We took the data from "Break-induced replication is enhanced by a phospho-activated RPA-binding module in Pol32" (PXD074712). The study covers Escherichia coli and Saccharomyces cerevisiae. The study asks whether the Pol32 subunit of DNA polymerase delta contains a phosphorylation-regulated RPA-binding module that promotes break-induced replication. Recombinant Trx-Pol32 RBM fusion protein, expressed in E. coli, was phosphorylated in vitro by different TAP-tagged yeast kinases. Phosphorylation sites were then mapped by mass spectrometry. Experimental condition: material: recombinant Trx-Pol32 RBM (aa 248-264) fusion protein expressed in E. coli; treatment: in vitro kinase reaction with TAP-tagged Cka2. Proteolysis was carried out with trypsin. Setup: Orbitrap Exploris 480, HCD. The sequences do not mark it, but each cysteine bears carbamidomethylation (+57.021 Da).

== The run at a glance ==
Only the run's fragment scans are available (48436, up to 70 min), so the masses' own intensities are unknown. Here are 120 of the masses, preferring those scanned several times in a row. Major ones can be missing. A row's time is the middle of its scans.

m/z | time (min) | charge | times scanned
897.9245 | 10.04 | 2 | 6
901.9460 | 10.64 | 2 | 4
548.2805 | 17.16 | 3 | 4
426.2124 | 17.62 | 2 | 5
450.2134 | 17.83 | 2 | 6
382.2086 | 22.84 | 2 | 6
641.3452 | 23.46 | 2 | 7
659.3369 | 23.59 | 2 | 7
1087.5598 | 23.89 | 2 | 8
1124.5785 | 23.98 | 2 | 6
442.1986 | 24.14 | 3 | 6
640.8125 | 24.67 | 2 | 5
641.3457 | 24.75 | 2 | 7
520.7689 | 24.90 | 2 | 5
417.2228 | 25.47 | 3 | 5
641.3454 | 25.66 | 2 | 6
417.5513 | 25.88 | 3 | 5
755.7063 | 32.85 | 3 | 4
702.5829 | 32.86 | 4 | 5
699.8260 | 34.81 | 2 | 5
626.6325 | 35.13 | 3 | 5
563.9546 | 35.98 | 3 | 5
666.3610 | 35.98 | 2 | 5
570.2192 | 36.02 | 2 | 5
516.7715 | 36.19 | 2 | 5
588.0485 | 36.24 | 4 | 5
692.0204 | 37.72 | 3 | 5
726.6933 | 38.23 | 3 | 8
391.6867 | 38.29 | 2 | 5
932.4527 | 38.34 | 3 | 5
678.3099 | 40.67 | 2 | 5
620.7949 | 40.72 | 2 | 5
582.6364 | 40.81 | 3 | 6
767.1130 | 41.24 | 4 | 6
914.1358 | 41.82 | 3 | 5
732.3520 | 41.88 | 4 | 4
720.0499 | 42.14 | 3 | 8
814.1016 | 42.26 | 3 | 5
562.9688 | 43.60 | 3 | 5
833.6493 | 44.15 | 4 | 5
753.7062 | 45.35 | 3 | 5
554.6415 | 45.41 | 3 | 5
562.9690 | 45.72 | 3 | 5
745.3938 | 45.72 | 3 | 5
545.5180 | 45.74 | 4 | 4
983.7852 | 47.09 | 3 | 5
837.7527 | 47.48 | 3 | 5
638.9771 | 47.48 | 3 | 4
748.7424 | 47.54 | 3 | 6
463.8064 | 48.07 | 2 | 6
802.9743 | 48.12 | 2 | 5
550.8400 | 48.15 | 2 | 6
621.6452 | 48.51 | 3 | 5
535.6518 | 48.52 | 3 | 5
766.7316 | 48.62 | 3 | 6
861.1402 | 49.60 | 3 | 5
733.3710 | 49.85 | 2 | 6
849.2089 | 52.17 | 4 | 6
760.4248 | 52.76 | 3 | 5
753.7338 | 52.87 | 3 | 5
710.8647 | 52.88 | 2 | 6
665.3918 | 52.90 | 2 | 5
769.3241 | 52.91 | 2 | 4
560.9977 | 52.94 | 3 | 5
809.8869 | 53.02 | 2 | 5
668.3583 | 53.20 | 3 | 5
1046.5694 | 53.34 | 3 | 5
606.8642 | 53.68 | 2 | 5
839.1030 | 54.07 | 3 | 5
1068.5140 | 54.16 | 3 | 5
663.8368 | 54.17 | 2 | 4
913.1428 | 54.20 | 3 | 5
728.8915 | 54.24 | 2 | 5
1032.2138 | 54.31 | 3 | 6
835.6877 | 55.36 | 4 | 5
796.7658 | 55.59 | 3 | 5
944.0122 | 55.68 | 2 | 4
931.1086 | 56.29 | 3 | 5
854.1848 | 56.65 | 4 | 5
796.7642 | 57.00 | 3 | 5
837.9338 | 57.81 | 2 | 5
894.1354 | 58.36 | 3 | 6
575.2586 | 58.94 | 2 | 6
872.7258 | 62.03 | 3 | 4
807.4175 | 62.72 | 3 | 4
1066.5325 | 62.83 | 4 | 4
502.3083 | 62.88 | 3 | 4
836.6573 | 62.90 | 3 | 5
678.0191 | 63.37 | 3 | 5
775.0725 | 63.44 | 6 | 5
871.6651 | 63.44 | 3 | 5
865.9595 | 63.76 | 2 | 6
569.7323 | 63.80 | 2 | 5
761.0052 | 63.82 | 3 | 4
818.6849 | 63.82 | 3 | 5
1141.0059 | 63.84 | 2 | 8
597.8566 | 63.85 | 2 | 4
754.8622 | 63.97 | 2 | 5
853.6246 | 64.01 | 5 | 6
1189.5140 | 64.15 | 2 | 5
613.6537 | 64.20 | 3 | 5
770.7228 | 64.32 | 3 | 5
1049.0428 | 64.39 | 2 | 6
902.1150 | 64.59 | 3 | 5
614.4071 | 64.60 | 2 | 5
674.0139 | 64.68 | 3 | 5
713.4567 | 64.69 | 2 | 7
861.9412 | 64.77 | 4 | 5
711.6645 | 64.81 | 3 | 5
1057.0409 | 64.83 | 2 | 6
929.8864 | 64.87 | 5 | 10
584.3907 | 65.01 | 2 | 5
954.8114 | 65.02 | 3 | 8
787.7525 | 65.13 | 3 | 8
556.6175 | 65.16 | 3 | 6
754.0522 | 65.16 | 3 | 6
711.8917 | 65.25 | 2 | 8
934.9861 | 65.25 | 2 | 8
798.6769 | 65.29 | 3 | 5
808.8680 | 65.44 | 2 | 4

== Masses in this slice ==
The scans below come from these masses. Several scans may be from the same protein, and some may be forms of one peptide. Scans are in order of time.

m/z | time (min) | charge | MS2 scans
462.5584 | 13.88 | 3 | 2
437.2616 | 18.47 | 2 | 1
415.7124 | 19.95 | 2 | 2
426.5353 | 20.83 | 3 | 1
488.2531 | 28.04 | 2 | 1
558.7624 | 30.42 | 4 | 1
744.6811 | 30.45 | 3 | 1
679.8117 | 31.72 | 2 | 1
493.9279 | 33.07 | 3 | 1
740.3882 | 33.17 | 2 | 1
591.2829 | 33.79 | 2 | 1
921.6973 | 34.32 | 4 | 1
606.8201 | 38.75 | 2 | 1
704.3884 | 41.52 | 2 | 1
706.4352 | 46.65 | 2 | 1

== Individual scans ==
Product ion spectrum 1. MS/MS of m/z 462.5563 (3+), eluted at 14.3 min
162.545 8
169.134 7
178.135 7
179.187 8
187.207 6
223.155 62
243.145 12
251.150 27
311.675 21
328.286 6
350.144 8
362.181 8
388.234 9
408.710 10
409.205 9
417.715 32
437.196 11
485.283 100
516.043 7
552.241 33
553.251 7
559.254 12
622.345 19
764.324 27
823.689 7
Proposed sequence: HIEGDPDHPVNR
Chance of being right: 0.90
Other possibilities: none
Protein: Formate dehydrogenase-O major subunit (fdoG, P32176)
What each peak is: a2 at 223.155 | y4(2+) at 243.145 | b2 at 251.150 | y5(2+) at 311.675 | int PDH at 350.144 | b3-18 at 362.181 | y3 at 388.234 | y7-18(2+) at 408.710 | y7-17(2+) at 409.205 | y7(2+) at 417.715 | y4 at 485.283 | b5 at 552.241 | y10-18(2+) at 559.254 | y5 at 622.345 | b7 at 764.324

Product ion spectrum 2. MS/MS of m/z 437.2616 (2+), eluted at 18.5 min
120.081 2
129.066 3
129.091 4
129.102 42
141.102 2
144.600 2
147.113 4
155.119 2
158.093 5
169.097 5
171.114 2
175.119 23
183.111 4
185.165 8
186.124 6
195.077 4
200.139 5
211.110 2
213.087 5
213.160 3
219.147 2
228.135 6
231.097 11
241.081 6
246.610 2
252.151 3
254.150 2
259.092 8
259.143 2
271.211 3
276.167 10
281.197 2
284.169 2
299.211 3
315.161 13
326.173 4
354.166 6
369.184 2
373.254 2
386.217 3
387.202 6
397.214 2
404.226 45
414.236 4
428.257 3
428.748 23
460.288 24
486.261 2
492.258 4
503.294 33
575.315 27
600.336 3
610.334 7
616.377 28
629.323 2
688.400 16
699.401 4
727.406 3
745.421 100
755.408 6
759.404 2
Proposed sequence: KGIDSVVR
Chance of being right: 0.99
Other possibilities: none
Protein: Large ribosomal subunit protein eL32 (RPL32, P38061, Saccharomyces cerevisiae)
What each peak is: y1-17 at 158.093 | b2-17 at 169.097 | int GI at 171.114 | y1 at 175.119 | b2 at 186.124 | a3 at 271.211 | b3-18 at 281.197 | b3 at 299.211 | y3 at 373.254 | b4 at 414.236 | prec-18(2+) at 428.257 | prec-17(2+) at 428.748 | y4 at 460.288 | y5 at 575.315 | b6 at 600.336 | y6 at 688.400 | b7 at 699.401 | y7-18 at 727.406 | y7 at 745.421

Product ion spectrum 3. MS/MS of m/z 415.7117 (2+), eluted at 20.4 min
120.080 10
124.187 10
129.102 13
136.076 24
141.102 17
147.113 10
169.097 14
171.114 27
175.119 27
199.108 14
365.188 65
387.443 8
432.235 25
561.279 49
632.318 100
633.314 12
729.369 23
Proposed sequence: TPAEWAR
Chance of being right: 0.99
Other possibilities: none
Protein: Acid stress protein IbaG (ibaG, P0A9W6)
What each peak is: int PA-28 at 141.102 | int PA at 169.097 | a2 at 171.114 | y1 at 175.119 | b2 at 199.108 | y6(2+) at 365.188 | y3 at 432.235 | y4 at 561.279 | y5 at 632.318 | y6 at 729.369

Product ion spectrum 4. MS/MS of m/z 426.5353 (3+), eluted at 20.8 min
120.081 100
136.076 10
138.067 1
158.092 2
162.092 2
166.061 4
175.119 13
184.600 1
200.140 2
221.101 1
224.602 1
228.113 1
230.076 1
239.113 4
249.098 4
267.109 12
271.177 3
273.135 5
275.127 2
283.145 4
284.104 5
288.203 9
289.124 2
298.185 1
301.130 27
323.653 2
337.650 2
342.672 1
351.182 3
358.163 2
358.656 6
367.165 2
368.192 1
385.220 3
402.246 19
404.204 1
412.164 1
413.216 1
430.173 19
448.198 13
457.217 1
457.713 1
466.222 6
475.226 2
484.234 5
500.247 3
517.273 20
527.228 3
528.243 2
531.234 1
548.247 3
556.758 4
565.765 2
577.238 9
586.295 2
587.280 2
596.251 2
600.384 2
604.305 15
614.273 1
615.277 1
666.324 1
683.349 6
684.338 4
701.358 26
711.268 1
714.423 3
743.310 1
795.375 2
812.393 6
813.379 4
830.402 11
Proposed sequence: FYHEPSDNLR
Chance of being right: 0.99
Other possibilities: none
Protein: UDP-N-acetylmuramoyl-L-alanyl-D-glutamate--2,6-diaminopimelate ligase (murE, P22188)
What each peak is: imm F at 120.081 | imm Y at 136.076 | y1-17 at 158.092 | y1 at 175.119 | b3(2+) at 224.602 | int DN at 230.076 | int HE-28 at 239.113 | int HE-18 at 249.098 | int HE at 267.109 | y2-17 at 271.177 | int YH-28 at 273.135 | a2 at 283.145 | y2 at 288.203 | b4(2+) at 289.124 | int YH at 301.130 | b5(2+) at 337.650 | y6-17(2+) at 342.672 | y6(2+) at 351.182 | y3-17 at 385.220 | y3 at 402.246 | int YHE-18 at 412.164 | int YHE at 430.173 | b3 at 448.198 | y8-18(2+) at 475.226 | y8(2+) at 484.234 | y4-17 at 500.247 | y4 at 517.273 | int YHEP at 527.228 | y9-18(2+) at 556.758 | y9(2+) at 565.765 | b4 at 577.238 | y5-18 at 586.295 | y5-17 at 587.280 | y5 at 604.305 | y6-18 at 683.349 | y6-17 at 684.338 | y6 at 701.358 | b6-18 at 743.310 | y7-18 at 812.393 | y7-17 at 813.379 | y7 at 830.402

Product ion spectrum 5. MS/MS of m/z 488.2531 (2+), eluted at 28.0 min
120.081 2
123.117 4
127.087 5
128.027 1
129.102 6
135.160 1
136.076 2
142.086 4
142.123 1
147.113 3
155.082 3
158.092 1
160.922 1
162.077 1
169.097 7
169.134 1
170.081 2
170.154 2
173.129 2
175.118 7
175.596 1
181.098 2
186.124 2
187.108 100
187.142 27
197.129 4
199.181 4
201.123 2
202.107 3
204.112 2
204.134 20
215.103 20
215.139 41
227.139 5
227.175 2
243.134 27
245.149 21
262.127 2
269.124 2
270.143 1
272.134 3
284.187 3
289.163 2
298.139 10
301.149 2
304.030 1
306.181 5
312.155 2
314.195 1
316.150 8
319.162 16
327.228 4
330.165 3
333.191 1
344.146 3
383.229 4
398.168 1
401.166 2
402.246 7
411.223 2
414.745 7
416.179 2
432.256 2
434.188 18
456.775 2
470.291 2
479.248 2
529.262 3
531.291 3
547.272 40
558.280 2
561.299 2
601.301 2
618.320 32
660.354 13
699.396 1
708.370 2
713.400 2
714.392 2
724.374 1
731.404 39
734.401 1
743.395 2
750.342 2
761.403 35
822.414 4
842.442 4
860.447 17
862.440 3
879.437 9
Proposed sequence: DVTIIDDGK
Chance of being right: 0.99
Other possibilities: none
Protein: Proline/betaine transporter (proP, P0C0L8)
What each peak is: y1-18 at 129.102 | y1 at 147.113 | int VT-28 at 173.129 | y2-18 at 186.124 | a2 at 187.108 | int TI-28 at 187.142 | int TI-18 at 197.129 | int II-28 at 199.181 | int VT at 201.123 | y2 at 204.134 | b2 at 215.103 | int TI at 215.139 | int II at 227.175 | b3-18 at 298.139 | y3-18 at 301.149 | b3 at 316.150 | y3 at 319.162 | int IDD at 344.146 | int IDDG at 401.166 | b4-18 at 411.223 | y4-18 at 416.179 | y4 at 434.188 | prec-18(2+) at 479.248 | y5-18 at 529.262 | y5 at 547.272 | y6 at 660.354 | y7-18 at 743.395 | y7 at 761.403
Likely also present: IEISELNR (2+), giving y1 at 175.118 | b2 at 243.134 | y2 at 289.163 | y3 at 402.246 | y4 at 531.291 | y5 at 618.320 | y6 at 731.404 | y7 at 860.447

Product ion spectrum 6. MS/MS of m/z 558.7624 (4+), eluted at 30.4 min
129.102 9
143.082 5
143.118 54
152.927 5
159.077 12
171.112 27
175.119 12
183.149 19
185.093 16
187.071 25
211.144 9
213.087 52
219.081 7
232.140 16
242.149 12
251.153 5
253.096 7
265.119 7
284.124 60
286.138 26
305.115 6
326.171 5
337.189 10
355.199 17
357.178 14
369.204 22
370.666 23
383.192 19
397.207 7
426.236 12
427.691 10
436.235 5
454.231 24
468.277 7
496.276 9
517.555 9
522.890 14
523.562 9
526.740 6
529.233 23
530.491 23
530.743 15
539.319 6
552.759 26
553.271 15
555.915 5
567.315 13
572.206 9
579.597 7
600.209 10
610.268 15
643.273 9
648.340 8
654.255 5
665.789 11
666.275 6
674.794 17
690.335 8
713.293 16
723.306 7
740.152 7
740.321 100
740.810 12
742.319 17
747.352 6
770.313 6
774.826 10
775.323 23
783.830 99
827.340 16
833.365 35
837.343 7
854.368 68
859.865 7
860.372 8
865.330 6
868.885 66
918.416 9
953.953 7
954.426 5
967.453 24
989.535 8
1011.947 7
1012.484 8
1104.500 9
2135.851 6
Proposed sequence: LPDAVAVSMEDHINPNCHGR
Chance of being right: 0.99
Other possibilities: none
Protein: UDP-N-acetylmuramoyl-L-alanyl-D-glutamate--2,6-diaminopimelate ligase (murE, P22188)
What each peak is: int AV-28 at 143.118 | int DA-28 at 159.077 | int AV at 171.112 | y1 at 175.119 | a2 at 183.149 | int PD-28 at 185.093 | int DA at 187.071 | b2 at 211.144 | int PD at 213.087 | int SM at 219.081 | y2 at 232.140 | int AVA at 242.149 | y4(2+) at 265.119 | int PDA at 284.124 | int DAV at 286.138 | b3 at 326.171 | int DAVA at 357.178 | y3 at 369.204 | y6(2+) at 370.666 | int PDAV at 383.192 | b4 at 397.207 | y7(2+) at 427.691 | int PDAVA at 454.231 | b5 at 496.276 | y13(3+) at 522.890 | y4 at 529.233 | y19(4+) at 530.491 | y19(4+) iso1 at 530.743 | a6 at 539.319 | y9(2+) at 552.759 | y14(3+) at 555.915 | b6 at 567.315 | y15(3+) at 579.597 | y10(2+) at 610.268 | y5 at 643.273 | y11-18(2+) at 665.789 | y11-17(2+) at 666.275 | y11(2+) at 674.794 | y6-17 at 723.306 | y6 at 740.321 | y13-18(2+) at 774.826 | y13-17(2+) at 775.323 | y13(2+) at 783.830 | y14(2+) at 833.365 | y7-17 at 837.343 | y7 at 854.368 | y15-17(2+) at 860.372 | y15(2+) at 868.885 | y16(2+) at 918.416 | y8 at 967.453 | y9 at 1104.500

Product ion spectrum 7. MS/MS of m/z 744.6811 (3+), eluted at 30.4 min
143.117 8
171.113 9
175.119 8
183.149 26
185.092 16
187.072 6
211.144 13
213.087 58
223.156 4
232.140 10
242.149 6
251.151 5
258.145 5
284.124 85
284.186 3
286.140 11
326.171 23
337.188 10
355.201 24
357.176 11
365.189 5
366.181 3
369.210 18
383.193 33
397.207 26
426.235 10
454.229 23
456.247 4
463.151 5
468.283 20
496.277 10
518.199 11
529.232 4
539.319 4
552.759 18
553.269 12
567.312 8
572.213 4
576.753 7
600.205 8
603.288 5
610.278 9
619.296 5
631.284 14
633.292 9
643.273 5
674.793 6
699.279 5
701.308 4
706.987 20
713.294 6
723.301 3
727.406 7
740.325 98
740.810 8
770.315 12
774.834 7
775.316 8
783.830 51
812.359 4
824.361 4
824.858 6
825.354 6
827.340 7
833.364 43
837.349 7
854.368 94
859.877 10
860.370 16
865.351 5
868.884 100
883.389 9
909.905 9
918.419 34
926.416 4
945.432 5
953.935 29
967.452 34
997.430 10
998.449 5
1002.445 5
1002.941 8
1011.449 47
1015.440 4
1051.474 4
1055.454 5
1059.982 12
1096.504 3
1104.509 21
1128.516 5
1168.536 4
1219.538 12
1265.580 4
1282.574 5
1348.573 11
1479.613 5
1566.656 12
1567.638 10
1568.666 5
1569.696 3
The same neutral mass as scan 6, in a different charge state and at about the same time. The peaks in common include that scan's y9, y9(2+), y10(2+), y11(2+), y13(2+), y14(2+), y15(2+) and y16(2+).
Proposed sequence: LPDAVAVSMEDHINPNCHGR
Chance of being right: 0.99
Other possibilities: none
Protein: UDP-N-acetylmuramoyl-L-alanyl-D-glutamate--2,6-diaminopimelate ligase (murE, P22188)
What each peak is: int AV-28 at 143.117 | int AV at 171.113 | y1 at 175.119 | a2 at 183.149 | int PD-28 at 185.092 | int DA at 187.072 | b2 at 211.144 | int PD at 213.087 | int HI-28 at 223.156 | y2 at 232.140 | int AVA at 242.149 | int HI at 251.151 | int AVS at 258.145 | int PDA at 284.124 | int DAV at 286.140 | b3 at 326.171 | int DAVA at 357.176 | a4 at 369.210 | int PDAV at 383.193 | b4 at 397.207 | int PDAVA at 454.229 | int SMED at 463.151 | a5 at 468.283 | b5 at 496.277 | y4 at 529.232 | a6 at 539.319 | y9(2+) at 552.759 | b6 at 567.312 | y10(2+) at 610.278 | b12(2+) at 633.292 | y5 at 643.273 | y11(2+) at 674.793 | y19(3+) at 706.987 | y6-17 at 723.301 | y6 at 740.325 | y13-17(2+) at 775.316 | y13(2+) at 783.830 | y14-18(2+) at 824.361 | y14-17(2+) at 824.858 | y14-17(2+) iso1 at 825.354 | y14(2+) at 833.364 | y7-17 at 837.349 | y7 at 854.368 | y15-18(2+) at 859.877 | y15-17(2+) at 860.370 | y15(2+) at 868.884 | y16-17(2+) at 909.905 | y16(2+) at 918.419 | y17(2+) at 953.935 | y8 at 967.452 | y18-18(2+) at 1002.445 | y18-17(2+) at 1002.941 | y18(2+) at 1011.449 | y19(2+) at 1059.982 | y9 at 1104.509 | b11 at 1128.516 | y10 at 1219.538 | b12 at 1265.580 | y11 at 1348.573 | y12 at 1479.613 | y13 at 1566.656

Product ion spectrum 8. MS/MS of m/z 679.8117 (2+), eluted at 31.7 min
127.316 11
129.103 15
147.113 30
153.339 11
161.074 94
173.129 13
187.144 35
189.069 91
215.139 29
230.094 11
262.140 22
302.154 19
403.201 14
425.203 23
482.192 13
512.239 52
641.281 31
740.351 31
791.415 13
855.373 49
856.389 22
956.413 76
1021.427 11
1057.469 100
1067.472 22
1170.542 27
Proposed sequence: GMLTTDVESYDK
Chance of being right: 0.99
Other possibilities: none
Protein: Low-affinity inorganic phosphate transporter PitA (pitA, P0AFJ9)
What each peak is: y1-18 at 129.103 | y1 at 147.113 | a2 at 161.074 | int LT-28 at 187.144 | b2 at 189.069 | int LT at 215.139 | y2 at 262.140 | b3 at 302.154 | b4 at 403.201 | y3 at 425.203 | y4 at 512.239 | y5 at 641.281 | y6 at 740.351 | y7 at 855.373 | y8 at 956.413 | y9 at 1057.469

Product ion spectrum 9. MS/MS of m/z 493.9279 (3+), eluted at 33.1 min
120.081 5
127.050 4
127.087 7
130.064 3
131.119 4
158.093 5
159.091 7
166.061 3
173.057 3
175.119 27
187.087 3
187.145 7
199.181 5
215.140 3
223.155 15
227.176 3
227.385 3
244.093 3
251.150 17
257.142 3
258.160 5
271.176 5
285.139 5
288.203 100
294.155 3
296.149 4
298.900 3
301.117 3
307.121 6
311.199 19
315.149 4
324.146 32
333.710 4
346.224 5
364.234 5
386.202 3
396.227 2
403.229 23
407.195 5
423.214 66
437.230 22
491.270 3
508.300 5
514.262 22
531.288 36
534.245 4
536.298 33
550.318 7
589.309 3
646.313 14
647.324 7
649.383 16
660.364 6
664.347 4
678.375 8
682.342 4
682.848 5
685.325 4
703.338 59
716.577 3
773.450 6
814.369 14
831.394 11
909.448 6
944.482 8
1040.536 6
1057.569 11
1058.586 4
Proposed sequence: VWHILQGDQDLR
Chance of being right: 0.99
Other possibilities: none
Protein: Ribonuclease R (rnr, P21499)
What each peak is: y1-17 at 158.093 | imm W at 159.091 | int GD at 173.057 | y1 at 175.119 | int IL-28 at 199.181 | int HI-28 at 223.155 | int IL at 227.176 | int DQ at 244.093 | int HI at 251.150 | y4-18(2+) at 257.142 | a2 at 258.160 | y2-17 at 271.176 | y2 at 288.203 | int WH-28 at 296.149 | int QGD at 301.117 | y5-17(2+) at 315.149 | int WH at 324.146 | int HIL at 364.234 | y3-17 at 386.202 | y3 at 403.229 | y7-18(2+) at 407.195 | b3 at 423.214 | int WHI at 437.230 | a4 at 508.300 | y4-17 at 514.262 | y4 at 531.288 | b4 at 536.298 | int WHIL at 550.318 | y5 at 646.313 | b5 at 649.383 | y11-17(2+) at 682.342 | y11-17(2+) iso1 at 682.848 | y6-18 at 685.325 | y6 at 703.338 | y7-17 at 814.369 | y7 at 831.394 | y8 at 944.482 | y9-17 at 1040.536 | y9 at 1057.569

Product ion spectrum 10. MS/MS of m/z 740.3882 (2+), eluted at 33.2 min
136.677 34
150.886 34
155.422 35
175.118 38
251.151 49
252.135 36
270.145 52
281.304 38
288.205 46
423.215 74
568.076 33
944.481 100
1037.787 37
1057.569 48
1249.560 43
Same neutral mass as scan 9, in a different charge state and at about the same time. Recurring here: that scan's b3, y1, y2, y8 and y9.
Proposed sequence: VWHILQGDQDLR
Chance of being right: 0.90
Other possibilities: none
Protein: Ribonuclease R (rnr, P21499)
What each peak is: y1 at 175.118 | int HI at 251.151 | y2 at 288.205 | b3 at 423.215 | y8 at 944.481 | y9 at 1057.569

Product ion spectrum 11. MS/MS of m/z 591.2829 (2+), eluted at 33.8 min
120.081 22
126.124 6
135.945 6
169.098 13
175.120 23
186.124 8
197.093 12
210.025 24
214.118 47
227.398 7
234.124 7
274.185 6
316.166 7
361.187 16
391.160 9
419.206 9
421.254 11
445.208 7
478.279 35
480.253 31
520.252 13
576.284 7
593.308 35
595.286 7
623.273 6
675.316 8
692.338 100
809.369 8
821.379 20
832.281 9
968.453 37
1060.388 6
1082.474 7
Proposed sequence: VNFEPDSAFR
Chance of being right: 0.99
Other possibilities: none
Protein: Ribonuclease R (rnr, P21499)
What each peak is: imm F at 120.081 | y1 at 175.120 | a2 at 186.124 | b2-17 at 197.093 | b2 at 214.118 | b3 at 361.187 | int NFE at 391.160 | y4 at 480.253 | y5 at 595.286 | y6-17 at 675.316 | y6 at 692.338 | y7 at 821.379 | y8 at 968.453 | y9 at 1082.474

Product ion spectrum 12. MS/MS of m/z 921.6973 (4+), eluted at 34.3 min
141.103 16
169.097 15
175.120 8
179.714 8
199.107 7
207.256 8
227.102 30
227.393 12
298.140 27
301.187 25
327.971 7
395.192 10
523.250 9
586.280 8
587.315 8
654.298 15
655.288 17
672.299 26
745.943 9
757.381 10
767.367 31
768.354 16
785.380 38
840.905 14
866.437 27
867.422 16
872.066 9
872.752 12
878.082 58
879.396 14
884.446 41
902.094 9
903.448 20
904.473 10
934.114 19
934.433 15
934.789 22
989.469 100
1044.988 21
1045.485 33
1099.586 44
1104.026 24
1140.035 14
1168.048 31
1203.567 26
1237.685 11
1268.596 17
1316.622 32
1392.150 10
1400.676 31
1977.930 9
Proposed sequence: QATGADQLVPAPEAGATQPAEFHCHPSNTINALNR
Chance of being right: 0.90
Other possibilities: none
Protein: Low-affinity inorganic phosphate transporter PitA (pitA, P0AFJ9)
What each peak is: int PA-28 at 141.103 | int PA at 169.097 | y1 at 175.120 | int PE-28 at 199.107 | int PE at 227.102 | int APE at 298.140 | int PAPE at 395.192 | int PAPEAG at 523.250 | b7 at 672.299 | a8 at 757.381 | y13(2+) at 767.367 | b8-17 at 768.354 | b8 at 785.380 | y14(2+) at 840.905 | b9-18 at 866.437 | b9-17 at 867.422 | y24(3+) at 878.082 | b9 at 884.446 | y26(3+) at 934.114 | y17(2+) at 989.469 | y18-17(2+) at 1044.988 | y18-17(2+) iso1 at 1045.485 | y10 at 1099.586 | y19(2+) at 1104.026 | y21(2+) at 1168.048 | y22(2+) at 1203.567 | y24(2+) at 1316.622 | y26-17(2+) at 1392.150 | y26(2+) at 1400.676 | y17 at 1977.930

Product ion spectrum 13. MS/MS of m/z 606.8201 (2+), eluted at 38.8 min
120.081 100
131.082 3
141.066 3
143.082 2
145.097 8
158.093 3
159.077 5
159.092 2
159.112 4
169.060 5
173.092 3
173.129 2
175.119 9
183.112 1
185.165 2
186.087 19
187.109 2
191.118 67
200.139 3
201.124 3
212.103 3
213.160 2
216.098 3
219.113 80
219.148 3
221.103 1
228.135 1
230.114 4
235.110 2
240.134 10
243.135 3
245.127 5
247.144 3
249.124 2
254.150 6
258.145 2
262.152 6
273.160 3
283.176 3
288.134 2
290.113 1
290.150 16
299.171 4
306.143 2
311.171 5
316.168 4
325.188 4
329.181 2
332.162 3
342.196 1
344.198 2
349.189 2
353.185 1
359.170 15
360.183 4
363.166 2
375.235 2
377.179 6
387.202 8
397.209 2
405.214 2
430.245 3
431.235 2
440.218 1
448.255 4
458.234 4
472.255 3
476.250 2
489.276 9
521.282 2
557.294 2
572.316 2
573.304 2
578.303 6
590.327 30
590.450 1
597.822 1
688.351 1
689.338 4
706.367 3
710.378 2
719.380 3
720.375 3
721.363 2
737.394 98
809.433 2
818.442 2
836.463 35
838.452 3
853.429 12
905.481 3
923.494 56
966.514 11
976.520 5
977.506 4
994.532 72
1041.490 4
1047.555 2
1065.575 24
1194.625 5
Proposed sequence: FAASVFTNLSR
Chance of being right: 0.99
Other possibilities: none
Protein: UDP-N-acetylmuramoyl-L-alanyl-D-glutamate--2,6-diaminopimelate ligase (murE, P22188)
What each peak is: imm F at 120.081 | int AS-28 at 131.082 | int AS-18 at 141.066 | int AA at 143.082 | y1-17 at 158.093 | int AS at 159.077 | int SV-28 at 159.112 | int LS-28 at 173.129 | y1 at 175.119 | int LS-18 at 183.112 | int SV at 187.109 | a2 at 191.118 | int NL-28 at 200.139 | int LS at 201.124 | int AAS-18 at 212.103 | int TN at 216.098 | b2 at 219.113 | int VF-28 at 219.148 | int NL at 228.135 | int AAS at 230.114 | int ASV-18 at 240.134 | y2-17 at 245.127 | int VF at 247.144 | int FT at 249.124 | int ASV at 258.145 | y2 at 262.152 | b3 at 290.150 | int TNL-18 at 311.171 | int TNL at 329.181 | a4 at 349.189 | b4-18 at 359.170 | int FTN at 363.166 | y3 at 375.235 | b4 at 377.179 | int ASVF at 405.214 | a5 at 448.255 | y4-17 at 472.255 | b5 at 476.250 | y4 at 489.276 | y5-18 at 572.316 | y5-17 at 573.304 | y5 at 590.327 | prec-18(2+) at 597.822 | y6-18 at 719.380 | y6 at 737.394 | y7 at 836.463 | y8-18 at 905.481 | y8 at 923.494 | y9-18 at 976.520 | y9-17 at 977.506 | y9 at 994.532 | y10-18 at 1047.555 | y10 at 1065.575

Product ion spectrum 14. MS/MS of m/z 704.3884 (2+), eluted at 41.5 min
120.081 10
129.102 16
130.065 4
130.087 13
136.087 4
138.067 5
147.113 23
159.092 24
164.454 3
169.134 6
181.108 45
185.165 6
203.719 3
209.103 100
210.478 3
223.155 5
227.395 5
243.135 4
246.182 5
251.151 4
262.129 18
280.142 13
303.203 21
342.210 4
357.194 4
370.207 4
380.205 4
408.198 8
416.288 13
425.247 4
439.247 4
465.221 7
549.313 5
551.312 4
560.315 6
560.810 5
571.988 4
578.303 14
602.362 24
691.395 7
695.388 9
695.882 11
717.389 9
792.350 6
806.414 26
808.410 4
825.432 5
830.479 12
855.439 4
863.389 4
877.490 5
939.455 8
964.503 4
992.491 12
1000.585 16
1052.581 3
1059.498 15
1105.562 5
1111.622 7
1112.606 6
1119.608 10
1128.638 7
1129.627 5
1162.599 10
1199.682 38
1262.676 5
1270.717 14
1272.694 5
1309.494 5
Proposed sequence: HAAQGIIDWLGVK
Chance of being right: 0.99
Other possibilities: none
Protein: Putative oxidoreductase AegA (aegA, P37127)
What each peak is: y1-18 at 129.102 | y1-17 at 130.087 | y1 at 147.113 | imm W at 159.092 | a2 at 181.108 | b2 at 209.103 | y2 at 246.182 | b3-18 at 262.129 | b3 at 280.142 | y3 at 303.203 | int WLG at 357.194 | int AQGI at 370.207 | a4 at 380.205 | b4 at 408.198 | y4 at 416.288 | b5 at 465.221 | b6 at 578.303 | y5 at 602.362 | b7 at 691.395 | prec-18(2+) at 695.388 | prec-17(2+) at 695.882 | y6 at 717.389 | b8 at 806.414 | y7 at 830.479 | a9 at 964.503 | b9 at 992.491 | y9 at 1000.585 | b10 at 1105.562 | y10-17 at 1111.622 | y10 at 1128.638 | b11 at 1162.599 | y11 at 1199.682 | y12 at 1270.717

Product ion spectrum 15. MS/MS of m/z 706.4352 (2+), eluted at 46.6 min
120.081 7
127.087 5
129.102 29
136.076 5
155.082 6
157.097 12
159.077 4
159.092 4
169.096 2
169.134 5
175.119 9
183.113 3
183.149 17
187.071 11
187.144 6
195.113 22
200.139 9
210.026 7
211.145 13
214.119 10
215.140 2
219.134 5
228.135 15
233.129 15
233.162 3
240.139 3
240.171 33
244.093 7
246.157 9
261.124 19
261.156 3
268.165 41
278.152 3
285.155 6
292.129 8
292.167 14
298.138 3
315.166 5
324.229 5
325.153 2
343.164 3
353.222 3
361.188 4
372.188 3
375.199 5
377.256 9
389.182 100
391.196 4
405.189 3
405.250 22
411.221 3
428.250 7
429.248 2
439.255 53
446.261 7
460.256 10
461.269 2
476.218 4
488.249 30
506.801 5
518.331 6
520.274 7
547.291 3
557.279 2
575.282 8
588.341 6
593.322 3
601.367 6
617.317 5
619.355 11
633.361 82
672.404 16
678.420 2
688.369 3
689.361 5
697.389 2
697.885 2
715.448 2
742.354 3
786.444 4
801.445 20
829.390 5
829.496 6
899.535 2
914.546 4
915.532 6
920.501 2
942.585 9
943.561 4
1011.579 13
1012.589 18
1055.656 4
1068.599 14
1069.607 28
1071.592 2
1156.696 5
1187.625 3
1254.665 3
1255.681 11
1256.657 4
Proposed sequence: VGVTLLNQSVLLR
Chance of being right: 0.90
Other possibilities: none
Protein: L-lysine 2,3-aminomutase (epmB, P39280)
What each peak is: a2 at 129.102 | b2 at 157.097 | y1 at 175.119 | y6 at 715.448 | y7 at 829.496 | y8 at 942.585 | b10 at 1011.579 | y9 at 1055.656 | y10 at 1156.696
Likely also present: GVGEGPIEAIIEAR (2+), giving b3 at 214.119 | y2 at 246.157 | y3 at 375.199 | y5 at 601.367 | y6 at 672.404 | y7 at 801.445 | y10 at 1068.599 | y12 at 1254.665

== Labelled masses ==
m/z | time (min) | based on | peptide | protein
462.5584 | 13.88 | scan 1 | HIEGDPDHPVNR | fdoG
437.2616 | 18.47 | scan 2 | KGIDSVVR | RPL32
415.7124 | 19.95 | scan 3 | TPAEWAR | ibaG
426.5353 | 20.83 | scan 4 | FYHEPSDNLR | murE
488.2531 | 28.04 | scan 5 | DVTIIDDGK | proP
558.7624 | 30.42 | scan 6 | LPDAVAVSMEDHINPNCHGR | murE
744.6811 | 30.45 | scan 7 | LPDAVAVSMEDHINPNCHGR | murE
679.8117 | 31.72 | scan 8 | GMLTTDVESYDK | pitA
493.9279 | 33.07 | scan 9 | VWHILQGDQDLR | rnr
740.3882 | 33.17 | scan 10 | VWHILQGDQDLR | rnr
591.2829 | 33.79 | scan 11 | VNFEPDSAFR | rnr
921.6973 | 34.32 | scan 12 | QATGADQLVPAPEAGATQPAEFHCHPSNTINALNR | pitA
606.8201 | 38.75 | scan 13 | FAASVFTNLSR | murE
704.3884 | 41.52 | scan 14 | HAAQGIIDWLGVK | aegA
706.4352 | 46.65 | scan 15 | VGVTLLNQSVLLR | epmB

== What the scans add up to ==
- Scans 4, 6, 7 and 13: 3 peptides of UDP-N-acetylmuramoyl-L-alanyl-D-glutamate--2,6-diaminopimelate ligase (murE, P22188). These scans cover residues 101-110, 199-209 and 253-272 of its 495 residues.
- Scans 8 and 12: 2 peptides of Low-affinity inorganic phosphate transporter PitA (pitA, P0AFJ9). These scans cover residues 283-317 and 320-331 of its 499 residues.
- Scans 9, 10 and 11: 2 peptides of Ribonuclease R (rnr, P21499). These scans cover residues 386-397 and 761-770 of its 813 residues.